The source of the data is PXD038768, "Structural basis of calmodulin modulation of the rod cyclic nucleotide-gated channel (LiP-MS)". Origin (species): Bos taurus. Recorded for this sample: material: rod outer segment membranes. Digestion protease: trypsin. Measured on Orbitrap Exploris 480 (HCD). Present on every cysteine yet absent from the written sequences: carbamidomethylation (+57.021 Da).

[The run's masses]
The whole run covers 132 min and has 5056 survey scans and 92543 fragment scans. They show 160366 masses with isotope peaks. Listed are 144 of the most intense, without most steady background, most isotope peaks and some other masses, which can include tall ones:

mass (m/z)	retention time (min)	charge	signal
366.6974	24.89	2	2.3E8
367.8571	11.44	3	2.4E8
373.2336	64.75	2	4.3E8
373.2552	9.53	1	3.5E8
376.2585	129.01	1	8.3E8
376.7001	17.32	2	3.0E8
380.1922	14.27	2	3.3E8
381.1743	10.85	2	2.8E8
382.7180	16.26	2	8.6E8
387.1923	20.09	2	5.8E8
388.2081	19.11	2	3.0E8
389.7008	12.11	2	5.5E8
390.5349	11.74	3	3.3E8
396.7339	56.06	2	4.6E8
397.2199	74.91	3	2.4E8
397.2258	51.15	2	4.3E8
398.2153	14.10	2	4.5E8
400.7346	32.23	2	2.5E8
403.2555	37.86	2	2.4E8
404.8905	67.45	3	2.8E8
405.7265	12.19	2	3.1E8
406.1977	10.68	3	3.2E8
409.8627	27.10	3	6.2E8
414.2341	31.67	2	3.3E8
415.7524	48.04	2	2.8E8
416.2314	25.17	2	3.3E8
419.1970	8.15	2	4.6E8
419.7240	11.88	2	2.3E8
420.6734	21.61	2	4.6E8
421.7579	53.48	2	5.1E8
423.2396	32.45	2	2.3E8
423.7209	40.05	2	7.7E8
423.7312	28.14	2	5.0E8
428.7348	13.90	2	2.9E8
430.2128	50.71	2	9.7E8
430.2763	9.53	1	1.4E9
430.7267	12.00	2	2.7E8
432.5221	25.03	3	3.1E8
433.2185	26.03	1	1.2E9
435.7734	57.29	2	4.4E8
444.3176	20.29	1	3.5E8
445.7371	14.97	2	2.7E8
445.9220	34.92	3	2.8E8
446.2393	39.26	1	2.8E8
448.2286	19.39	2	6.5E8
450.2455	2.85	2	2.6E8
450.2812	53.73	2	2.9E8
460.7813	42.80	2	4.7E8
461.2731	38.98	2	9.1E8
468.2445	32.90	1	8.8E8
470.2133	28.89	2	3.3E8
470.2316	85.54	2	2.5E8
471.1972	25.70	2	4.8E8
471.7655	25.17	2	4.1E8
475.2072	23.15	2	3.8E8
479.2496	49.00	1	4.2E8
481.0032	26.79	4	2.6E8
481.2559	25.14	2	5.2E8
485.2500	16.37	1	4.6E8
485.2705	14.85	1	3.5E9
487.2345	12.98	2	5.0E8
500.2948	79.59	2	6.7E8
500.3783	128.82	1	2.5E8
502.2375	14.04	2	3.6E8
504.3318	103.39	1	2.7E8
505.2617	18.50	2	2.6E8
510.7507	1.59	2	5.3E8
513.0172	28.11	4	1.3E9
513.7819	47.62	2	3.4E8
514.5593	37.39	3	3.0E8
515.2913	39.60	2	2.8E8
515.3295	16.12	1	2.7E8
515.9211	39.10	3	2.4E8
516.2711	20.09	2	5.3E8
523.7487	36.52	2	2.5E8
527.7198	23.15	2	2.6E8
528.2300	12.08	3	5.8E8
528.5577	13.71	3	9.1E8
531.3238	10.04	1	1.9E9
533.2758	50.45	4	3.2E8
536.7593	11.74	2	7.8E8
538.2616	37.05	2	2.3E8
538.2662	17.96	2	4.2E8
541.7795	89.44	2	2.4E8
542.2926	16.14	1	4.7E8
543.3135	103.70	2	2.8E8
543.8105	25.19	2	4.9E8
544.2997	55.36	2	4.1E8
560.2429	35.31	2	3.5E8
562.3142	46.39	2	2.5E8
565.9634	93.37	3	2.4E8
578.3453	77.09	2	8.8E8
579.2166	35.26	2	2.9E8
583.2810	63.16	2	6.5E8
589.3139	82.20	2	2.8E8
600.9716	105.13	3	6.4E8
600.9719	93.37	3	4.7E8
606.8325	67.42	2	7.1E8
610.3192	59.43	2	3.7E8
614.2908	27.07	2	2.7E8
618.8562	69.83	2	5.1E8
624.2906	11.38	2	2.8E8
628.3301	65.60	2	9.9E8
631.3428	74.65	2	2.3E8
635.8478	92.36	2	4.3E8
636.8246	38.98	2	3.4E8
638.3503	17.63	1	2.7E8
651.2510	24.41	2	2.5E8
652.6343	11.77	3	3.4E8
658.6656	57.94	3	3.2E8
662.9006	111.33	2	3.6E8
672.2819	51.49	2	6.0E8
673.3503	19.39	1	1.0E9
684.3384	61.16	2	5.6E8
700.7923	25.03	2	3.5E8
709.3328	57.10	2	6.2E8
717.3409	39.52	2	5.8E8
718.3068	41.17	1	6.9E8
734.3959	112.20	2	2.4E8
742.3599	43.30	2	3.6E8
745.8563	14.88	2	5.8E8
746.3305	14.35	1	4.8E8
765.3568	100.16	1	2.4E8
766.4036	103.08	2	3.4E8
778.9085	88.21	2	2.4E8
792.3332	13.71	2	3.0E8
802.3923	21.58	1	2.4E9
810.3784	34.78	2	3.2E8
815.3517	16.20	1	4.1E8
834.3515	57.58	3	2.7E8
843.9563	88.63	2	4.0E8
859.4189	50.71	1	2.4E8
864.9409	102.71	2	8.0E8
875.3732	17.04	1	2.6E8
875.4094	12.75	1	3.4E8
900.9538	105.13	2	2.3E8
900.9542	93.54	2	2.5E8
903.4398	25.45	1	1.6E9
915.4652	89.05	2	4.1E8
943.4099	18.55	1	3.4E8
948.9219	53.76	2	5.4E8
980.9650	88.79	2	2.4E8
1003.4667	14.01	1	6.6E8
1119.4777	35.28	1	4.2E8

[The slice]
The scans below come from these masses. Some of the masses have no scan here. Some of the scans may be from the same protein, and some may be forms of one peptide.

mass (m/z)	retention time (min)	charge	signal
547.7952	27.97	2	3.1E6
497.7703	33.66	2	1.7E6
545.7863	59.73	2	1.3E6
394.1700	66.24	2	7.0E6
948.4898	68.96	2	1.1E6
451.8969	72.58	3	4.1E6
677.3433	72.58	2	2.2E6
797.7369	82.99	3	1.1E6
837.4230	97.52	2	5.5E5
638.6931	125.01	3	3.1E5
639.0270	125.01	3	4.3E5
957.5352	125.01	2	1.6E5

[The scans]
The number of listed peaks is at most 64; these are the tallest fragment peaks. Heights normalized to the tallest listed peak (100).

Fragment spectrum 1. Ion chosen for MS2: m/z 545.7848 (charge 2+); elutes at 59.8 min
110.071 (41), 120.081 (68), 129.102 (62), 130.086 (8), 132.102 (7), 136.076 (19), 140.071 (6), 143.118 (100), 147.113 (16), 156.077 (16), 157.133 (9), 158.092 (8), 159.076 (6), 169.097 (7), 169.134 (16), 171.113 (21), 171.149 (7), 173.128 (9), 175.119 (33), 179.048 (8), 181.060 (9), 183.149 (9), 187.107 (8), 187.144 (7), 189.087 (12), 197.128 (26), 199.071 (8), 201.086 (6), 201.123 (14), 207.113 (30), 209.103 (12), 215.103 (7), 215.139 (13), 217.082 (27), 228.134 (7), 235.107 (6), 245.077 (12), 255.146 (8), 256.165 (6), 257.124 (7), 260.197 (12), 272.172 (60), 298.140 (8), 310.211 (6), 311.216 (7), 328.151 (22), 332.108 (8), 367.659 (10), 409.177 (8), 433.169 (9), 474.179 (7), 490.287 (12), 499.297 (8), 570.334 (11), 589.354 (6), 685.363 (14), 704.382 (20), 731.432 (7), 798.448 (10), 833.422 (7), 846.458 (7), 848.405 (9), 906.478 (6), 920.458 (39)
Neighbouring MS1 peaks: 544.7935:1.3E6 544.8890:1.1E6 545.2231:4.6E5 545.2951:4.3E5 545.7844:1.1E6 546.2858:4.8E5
Peptide call: GISEDVTELK
Probability: 99%
Other possibilities: -
Labelled peaks: y(1)-18 = 129.102, y(1)-17 = 130.086, a(2) = 143.118, y(1) = 147.113, b(2) = 171.113, y(2) = 260.197, int SED = 332.108, y(4) = 490.287, y(5) = 589.354, y(6) = 704.382, y(7) = 833.422, y(8) = 920.458

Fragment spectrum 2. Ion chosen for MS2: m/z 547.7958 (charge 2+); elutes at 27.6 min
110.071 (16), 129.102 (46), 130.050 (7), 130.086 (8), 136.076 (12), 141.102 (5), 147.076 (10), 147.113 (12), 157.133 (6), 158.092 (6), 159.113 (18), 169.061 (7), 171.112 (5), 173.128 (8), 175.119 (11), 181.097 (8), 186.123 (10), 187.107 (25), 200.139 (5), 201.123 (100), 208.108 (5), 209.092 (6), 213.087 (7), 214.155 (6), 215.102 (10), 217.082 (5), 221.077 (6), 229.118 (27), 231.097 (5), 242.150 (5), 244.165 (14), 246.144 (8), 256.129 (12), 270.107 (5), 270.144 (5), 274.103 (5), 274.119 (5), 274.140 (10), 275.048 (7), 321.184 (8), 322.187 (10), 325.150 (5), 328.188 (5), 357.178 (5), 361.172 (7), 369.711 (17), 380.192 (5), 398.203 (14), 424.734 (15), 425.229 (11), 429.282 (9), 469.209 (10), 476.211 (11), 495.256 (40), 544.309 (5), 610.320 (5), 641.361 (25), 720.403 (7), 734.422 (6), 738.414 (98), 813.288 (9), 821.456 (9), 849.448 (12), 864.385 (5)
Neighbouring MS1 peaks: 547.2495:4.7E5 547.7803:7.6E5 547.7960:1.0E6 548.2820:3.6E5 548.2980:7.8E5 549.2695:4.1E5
Peptide call: DIQPPDGKPK
Probability: 99%
Other possibilities: -
Labelled peaks: y(1)-18 = 129.102, y(1)-17 = 130.086, y(1) = 147.113, int GK = 186.123, a(2) = 201.123, int PD = 213.087, int IQ-28 = 214.155, b(2) = 229.118, int IQ = 242.150, y(2) = 244.165, int PDG = 270.107, y(6)^2 = 321.184, b(3) = 357.178, y(7)^2 = 369.711, int PDGK = 398.203, y(8)-18^2 = 424.734, y(8)-17^2 = 425.229, y(4) = 429.282, int PPDGK = 495.256, y(5) = 544.309, y(6) = 641.361, y(7)-18 = 720.403, y(7) = 738.414, y(8)-17 = 849.448

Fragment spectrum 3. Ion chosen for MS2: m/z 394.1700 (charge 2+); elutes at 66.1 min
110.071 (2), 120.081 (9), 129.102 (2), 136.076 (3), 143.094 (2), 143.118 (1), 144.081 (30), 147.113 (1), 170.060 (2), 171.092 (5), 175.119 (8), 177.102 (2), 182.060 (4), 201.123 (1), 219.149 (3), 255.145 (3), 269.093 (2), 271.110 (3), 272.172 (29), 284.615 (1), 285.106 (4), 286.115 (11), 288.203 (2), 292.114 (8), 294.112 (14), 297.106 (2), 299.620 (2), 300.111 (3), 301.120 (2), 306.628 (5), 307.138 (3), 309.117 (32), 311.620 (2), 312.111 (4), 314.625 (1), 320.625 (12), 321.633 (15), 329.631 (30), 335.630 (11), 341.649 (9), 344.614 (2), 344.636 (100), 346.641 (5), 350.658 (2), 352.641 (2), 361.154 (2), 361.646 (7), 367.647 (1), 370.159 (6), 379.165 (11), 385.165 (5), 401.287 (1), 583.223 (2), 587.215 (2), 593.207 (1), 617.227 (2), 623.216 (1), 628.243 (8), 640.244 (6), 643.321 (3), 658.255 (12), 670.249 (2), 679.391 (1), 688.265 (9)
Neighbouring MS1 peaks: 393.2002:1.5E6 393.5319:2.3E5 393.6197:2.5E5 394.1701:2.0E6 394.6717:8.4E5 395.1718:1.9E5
Peptide call: unidentified

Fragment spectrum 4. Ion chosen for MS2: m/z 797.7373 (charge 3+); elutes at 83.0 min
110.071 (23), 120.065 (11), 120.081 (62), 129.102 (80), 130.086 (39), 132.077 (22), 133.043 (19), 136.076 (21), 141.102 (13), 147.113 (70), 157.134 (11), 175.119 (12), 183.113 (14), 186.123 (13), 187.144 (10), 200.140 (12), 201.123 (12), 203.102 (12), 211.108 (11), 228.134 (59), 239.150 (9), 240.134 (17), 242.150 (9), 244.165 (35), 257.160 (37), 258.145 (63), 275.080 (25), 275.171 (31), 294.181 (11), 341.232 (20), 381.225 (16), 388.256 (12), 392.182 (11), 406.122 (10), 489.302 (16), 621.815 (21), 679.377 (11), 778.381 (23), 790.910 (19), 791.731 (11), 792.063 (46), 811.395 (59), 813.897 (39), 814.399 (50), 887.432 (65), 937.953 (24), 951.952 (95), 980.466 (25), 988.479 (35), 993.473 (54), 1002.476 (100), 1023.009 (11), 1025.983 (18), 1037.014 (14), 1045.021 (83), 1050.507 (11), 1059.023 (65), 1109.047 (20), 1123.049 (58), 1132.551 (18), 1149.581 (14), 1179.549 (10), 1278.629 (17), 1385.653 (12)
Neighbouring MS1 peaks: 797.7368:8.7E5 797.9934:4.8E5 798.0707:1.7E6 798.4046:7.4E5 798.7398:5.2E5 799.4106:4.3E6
Peptide call: no peptide assigned

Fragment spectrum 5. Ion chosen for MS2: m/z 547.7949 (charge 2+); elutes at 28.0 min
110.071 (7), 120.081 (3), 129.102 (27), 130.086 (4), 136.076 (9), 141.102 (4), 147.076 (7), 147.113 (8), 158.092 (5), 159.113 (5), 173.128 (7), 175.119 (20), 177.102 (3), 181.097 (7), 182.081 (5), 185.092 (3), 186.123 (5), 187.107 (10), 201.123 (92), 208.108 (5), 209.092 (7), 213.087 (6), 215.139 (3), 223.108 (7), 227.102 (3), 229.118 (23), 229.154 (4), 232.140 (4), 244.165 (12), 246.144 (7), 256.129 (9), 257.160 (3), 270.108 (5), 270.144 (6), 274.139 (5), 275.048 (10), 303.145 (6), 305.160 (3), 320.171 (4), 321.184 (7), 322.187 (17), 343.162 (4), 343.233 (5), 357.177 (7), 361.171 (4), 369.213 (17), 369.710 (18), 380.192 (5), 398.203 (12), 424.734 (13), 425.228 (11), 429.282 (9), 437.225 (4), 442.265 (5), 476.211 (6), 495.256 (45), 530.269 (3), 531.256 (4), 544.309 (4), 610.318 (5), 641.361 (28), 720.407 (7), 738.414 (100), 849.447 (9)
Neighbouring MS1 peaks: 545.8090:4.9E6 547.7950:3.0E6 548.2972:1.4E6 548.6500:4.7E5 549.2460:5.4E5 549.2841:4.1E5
The same precursor as scan 2 and at about the same time. Shared peaks include that scan's y(1), y(2), y(4), y(5), y(6), y(6)^2, y(7) and y(7)^2.
Peptide call: DIQPPDGKPK
Probability: 99%
Other possibilities: -
Labelled peaks: y(1)-18 = 129.102, y(1)-17 = 130.086, y(1) = 147.113, int PD-28 = 185.092, int GK = 186.123, a(2) = 201.123, int PD = 213.087, b(2) = 229.118, y(2) = 244.165, int PDG = 270.108, y(6)^2 = 321.184, b(3) = 357.177, y(7)^2 = 369.710, int PDGK = 398.203, y(8)-18^2 = 424.734, y(8)-17^2 = 425.228, y(4) = 429.282, int PPDGK = 495.256, y(5) = 544.309, y(6) = 641.361, y(7)-18 = 720.407, y(7) = 738.414, y(8)-17 = 849.447

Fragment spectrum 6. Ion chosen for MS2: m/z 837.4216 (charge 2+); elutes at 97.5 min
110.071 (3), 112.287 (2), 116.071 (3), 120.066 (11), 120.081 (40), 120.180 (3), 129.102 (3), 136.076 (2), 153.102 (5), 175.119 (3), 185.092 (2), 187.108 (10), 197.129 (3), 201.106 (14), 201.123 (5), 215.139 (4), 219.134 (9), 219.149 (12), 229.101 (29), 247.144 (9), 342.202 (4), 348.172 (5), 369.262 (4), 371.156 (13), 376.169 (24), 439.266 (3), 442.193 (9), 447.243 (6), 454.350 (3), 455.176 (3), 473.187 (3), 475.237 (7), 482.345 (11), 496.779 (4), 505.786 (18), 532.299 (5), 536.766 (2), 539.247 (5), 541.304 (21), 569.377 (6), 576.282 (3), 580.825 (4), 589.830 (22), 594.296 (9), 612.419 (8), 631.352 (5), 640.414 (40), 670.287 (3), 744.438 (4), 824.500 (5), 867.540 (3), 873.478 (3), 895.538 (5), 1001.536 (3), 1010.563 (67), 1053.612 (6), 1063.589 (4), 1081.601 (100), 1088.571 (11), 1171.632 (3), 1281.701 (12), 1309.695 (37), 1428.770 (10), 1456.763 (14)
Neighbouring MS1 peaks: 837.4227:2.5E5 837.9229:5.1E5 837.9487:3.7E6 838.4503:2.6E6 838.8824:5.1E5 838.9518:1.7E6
Peptide call: ELDDISQEISQLQR
Probability: 90%
Other possibilities: -
Labelled peaks: y(1) = 175.119, a(2) = 215.139, b(4)-18 = 455.176, b(4) = 473.187, y(5) = 631.352, y(6) = 744.438, y(7) = 873.478, y(8) = 1001.536, y(9) = 1088.571

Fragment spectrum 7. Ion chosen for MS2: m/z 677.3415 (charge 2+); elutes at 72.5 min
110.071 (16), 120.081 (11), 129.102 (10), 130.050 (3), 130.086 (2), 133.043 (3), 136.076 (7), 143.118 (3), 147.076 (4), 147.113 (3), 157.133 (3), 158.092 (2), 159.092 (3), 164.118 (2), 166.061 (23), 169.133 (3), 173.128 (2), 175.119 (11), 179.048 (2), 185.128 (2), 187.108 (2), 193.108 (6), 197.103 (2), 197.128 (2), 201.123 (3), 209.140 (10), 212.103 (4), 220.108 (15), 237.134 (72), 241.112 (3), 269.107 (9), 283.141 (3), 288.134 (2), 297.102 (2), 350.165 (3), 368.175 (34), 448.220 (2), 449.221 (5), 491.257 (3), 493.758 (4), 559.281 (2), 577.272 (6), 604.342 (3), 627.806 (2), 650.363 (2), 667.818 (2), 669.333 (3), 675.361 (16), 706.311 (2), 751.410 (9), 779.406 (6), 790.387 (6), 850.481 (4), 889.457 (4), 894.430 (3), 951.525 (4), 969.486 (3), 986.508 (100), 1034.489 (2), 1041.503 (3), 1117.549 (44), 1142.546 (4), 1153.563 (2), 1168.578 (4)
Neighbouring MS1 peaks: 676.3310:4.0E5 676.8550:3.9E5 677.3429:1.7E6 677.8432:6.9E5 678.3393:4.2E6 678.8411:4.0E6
Peptide call: VHMPVDCINIR
Probability: 99%
Other possibilities: -
Labelled peaks: imm H = 110.071, imm C(cam) = 133.043, y(1)-17 = 158.092, int PV-28 = 169.133, y(1) = 175.119, int PV = 197.128, a(2) = 209.140, b(2) = 237.134, int HM-28 = 241.112, int HM = 269.107, b(3)-18 = 350.165, b(3) = 368.175, y(8)^2 = 493.758, y(9)^2 = 559.281, y(10)^2 = 627.806, y(5) = 675.361, y(6) = 790.387, y(7) = 889.457, y(8)-17 = 969.486, y(8) = 986.508, y(9) = 1117.549
Probably mixed in: GRTFDEIASGFR [z=2] - b(5) = 577.272, y(6) = 650.363, b(6) = 706.311, y(7) = 779.406, y(8) = 894.430, b(10) = 1034.489, y(9) = 1041.503, y(10) = 1142.546

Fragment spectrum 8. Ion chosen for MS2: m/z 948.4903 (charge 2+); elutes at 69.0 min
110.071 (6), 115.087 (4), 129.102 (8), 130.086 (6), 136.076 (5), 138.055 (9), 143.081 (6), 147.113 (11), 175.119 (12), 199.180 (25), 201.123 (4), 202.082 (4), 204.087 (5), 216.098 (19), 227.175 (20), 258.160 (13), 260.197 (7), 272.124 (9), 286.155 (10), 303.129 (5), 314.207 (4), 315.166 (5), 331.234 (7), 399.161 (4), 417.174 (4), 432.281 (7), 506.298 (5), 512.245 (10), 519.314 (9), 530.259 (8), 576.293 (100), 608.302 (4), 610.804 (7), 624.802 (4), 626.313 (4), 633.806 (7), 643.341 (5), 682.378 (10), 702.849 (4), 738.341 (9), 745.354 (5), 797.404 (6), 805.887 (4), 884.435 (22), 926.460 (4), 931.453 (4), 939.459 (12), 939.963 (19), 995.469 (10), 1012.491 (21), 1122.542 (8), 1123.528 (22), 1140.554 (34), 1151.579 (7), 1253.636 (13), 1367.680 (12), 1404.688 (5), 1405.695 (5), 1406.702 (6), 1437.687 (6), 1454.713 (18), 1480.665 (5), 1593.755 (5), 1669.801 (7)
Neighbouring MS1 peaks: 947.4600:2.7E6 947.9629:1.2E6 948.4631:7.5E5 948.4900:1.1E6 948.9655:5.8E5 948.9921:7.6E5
Peptide call: LLSQSNIQQSDYSTALK
Probability: 99%
Other possibilities: -
Labelled peaks: y(1)-18 = 129.102, y(1)-17 = 130.086, imm Y = 136.076, y(1) = 147.113, a(2) = 199.180, int LS = 201.123, int SN = 202.082, int SQ = 216.098, b(2) = 227.175, y(2) = 260.197, int SQS = 303.129, b(3) = 314.207, int SNI = 315.166, y(3) = 331.234, int SQSN = 417.174, y(4) = 432.281, y(5) = 519.314, b(6)-17 = 626.313, b(6) = 643.341, y(6) = 682.378, y(7) = 797.404, y(8) = 884.435, y(9)-17 = 995.469, y(9) = 1012.491, y(10)-18 = 1122.542, y(10)-17 = 1123.528, y(10) = 1140.554, y(11) = 1253.636, y(12) = 1367.680, y(13)-17 = 1437.687, y(13) = 1454.713, y(15) = 1669.801

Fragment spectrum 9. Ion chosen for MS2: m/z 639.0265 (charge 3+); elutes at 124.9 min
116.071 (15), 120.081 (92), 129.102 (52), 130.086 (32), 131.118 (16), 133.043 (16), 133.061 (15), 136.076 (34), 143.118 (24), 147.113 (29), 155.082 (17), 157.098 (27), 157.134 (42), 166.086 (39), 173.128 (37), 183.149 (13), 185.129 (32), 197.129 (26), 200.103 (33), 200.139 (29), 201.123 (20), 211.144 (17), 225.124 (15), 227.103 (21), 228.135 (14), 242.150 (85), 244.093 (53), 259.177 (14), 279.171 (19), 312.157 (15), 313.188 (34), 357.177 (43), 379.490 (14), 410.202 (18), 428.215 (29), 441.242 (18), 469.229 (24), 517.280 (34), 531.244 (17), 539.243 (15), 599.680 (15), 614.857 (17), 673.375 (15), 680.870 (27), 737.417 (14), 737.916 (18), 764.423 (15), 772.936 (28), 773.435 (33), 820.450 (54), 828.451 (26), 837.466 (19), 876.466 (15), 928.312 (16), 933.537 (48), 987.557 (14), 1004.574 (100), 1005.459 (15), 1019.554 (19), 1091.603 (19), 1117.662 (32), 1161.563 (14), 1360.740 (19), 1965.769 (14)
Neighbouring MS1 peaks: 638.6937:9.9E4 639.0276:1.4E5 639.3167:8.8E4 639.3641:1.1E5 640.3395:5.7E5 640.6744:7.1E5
Peptide call: GALQAIDQIALFRPLCK picked at isotope +1
Probability: 99%
Other possibilities: -
Labelled peaks: imm F = 120.081, y(1)-18 = 129.102, y(1)-17 = 130.086, imm C(cam) = 133.043, y(1) = 147.113, int AL-28 = 157.134, int PL-28 = 183.149, int AL = 185.129, int QA = 200.103, int PL = 211.144, b(3) = 242.150, int DQ = 244.093, int ALQ = 313.188, int IDQ = 357.177, int QAID = 428.215, b(5) = 441.242, y(4) = 517.280, y(5) = 673.375, y(11)^2 = 680.870, y(12)^2 = 737.417, y(12)^2 iso1 = 737.916, y(13)-17^2 = 764.423, y(13)^2 = 772.936, y(13)^2 iso1 = 773.435, y(6) = 820.450, y(14)-17^2 = 828.451, y(7) = 933.537, y(8) = 1004.574, y(9) = 1117.662, y(11) = 1360.740

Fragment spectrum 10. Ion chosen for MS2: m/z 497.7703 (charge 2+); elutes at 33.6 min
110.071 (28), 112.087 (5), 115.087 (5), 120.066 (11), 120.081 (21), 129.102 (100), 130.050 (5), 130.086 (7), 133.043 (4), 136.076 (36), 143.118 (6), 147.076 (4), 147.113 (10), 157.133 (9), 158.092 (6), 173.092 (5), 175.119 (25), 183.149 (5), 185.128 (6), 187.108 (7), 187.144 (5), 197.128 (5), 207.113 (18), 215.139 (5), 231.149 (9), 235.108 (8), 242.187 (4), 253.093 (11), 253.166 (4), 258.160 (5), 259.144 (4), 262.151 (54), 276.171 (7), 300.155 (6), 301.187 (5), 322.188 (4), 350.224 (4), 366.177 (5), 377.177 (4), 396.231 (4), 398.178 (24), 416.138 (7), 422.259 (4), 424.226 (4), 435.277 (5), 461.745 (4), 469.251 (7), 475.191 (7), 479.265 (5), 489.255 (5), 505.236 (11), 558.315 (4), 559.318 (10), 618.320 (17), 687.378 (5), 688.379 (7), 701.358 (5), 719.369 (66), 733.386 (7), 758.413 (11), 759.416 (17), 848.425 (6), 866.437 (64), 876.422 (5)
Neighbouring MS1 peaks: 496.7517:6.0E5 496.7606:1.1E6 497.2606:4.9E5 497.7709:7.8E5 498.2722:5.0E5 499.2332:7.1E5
Peptide call: KFTLQDSR
Probability: 99%
Other possibilities: -
Labelled peaks: imm R-17 = 112.087, imm F = 120.081, y(1)-17 = 158.092, y(1) = 175.119, b(2)-18 = 258.160, b(2)-17 = 259.144, y(2) = 262.151, b(2) = 276.171, y(3) = 377.177, precursor-17^2 = 489.255, y(4) = 505.236, y(5) = 618.320, y(6)-18 = 701.358, y(6) = 719.369, b(6) = 733.386, y(7)-18 = 848.425, y(7) = 866.437

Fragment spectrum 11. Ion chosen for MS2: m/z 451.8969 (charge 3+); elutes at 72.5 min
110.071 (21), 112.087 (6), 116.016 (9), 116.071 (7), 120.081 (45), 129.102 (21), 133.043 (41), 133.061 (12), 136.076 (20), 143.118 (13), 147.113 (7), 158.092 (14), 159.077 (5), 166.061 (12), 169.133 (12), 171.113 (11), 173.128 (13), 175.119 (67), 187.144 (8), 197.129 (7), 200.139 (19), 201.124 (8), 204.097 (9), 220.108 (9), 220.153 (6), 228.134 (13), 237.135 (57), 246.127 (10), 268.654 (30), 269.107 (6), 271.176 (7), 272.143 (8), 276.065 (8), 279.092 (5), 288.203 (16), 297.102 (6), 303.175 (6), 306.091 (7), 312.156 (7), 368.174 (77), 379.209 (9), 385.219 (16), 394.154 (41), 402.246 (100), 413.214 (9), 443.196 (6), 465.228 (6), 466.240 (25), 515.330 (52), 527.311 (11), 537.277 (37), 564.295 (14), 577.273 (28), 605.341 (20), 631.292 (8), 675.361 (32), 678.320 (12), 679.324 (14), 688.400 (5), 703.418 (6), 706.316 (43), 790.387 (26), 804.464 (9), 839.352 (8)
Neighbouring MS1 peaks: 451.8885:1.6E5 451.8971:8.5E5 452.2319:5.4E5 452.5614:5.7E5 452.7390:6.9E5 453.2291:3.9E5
The same neutral mass as scan 7, at another charge and at about the same time. The peaks in common include scan 7's b(2), b(3), y(1), y(5) and y(6).
Peptide call: VHMPVDCINIR
Probability: 99%
Other possibilities: -
Labelled peaks: imm H = 110.071, imm R-17 = 112.087, imm C(cam) = 133.043, y(1)-17 = 158.092, int PV-28 = 169.133, y(1) = 175.119, int PV = 197.129, int IN-28 = 200.139, int IN = 228.134, b(2) = 237.135, int HM = 269.107, y(2)-17 = 271.176, int DC = 276.065, y(2) = 288.203, int PVD = 312.156, b(3) = 368.174, y(3)-17 = 385.219, y(3) = 402.246, int MPVD = 443.196, b(4) = 465.228, y(4) = 515.330, b(5) = 564.295, y(5) = 675.361, b(6) = 679.324, y(6) = 790.387, b(7) = 839.352
Probably mixed in: GRTFDEIASGFR [z=3] - y(3) = 379.209, y(4) = 466.240, y(5) = 537.277, b(5) = 577.273, b(6) = 706.316

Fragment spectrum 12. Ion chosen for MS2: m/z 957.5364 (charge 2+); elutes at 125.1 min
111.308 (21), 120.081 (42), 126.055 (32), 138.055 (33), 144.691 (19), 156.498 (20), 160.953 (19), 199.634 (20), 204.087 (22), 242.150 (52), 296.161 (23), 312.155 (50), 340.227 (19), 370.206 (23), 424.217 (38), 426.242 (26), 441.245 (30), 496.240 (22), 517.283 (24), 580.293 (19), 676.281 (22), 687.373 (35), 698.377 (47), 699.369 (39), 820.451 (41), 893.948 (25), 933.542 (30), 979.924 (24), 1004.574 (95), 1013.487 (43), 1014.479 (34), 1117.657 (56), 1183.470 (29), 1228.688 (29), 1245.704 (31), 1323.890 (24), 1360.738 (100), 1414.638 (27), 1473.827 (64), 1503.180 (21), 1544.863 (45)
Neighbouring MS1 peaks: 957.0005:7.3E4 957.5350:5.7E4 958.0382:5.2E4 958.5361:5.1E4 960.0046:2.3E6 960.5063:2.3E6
Peptide call: GALQAIDQIALFRPLCK
Probability: 99%
Other possibilities: -
Labelled peaks: imm F = 120.081, b(3) = 242.150, b(4) = 370.206, b(5)-17 = 424.217, b(5) = 441.245, y(4) = 517.283, y(6) = 820.451, y(7) = 933.542, y(8) = 1004.574, y(9) = 1117.657, y(10)-17 = 1228.688, y(10) = 1245.704, y(11) = 1360.738, y(12) = 1473.827, y(13) = 1544.863

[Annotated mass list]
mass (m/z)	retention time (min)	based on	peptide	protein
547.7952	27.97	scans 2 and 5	DIQPPDGKPK	Pleckstrin homology domain containing B2 (A0AAA9SE11)
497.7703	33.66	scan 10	KFTLQDSR	Pleckstrin homology domain containing B2 (A0AAA9SE11)
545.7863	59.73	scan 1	GISEDVTELK	IARS2
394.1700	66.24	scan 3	unknown	-
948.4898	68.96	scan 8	LLSQSNIQQSDYSTALK	PTPRZ1
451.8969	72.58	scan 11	VHMPVDCINIR	Pleckstrin homology domain containing B2 (A0AAA9SE11)
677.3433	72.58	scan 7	VHMPVDCINIR	Pleckstrin homology domain containing B2 (A0AAA9SE11)
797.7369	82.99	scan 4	unknown	-
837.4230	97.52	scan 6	ELDDISQEISQLQR	EPS15L1
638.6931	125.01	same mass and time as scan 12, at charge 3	GALQAIDQIALFRPLCK	ILVBL
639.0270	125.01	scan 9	GALQAIDQIALFRPLCK picked at isotope +1	ILVBL
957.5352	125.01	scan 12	GALQAIDQIALFRPLCK	ILVBL

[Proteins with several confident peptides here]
- Scans 2, 5, 7, 10 and 11: 3 peptides of Pleckstrin homology domain containing B2 (LOC132345923, A0AAA9SE11). These scans cover residues 47-57, 64-73 and 132-139 of its 253 residues.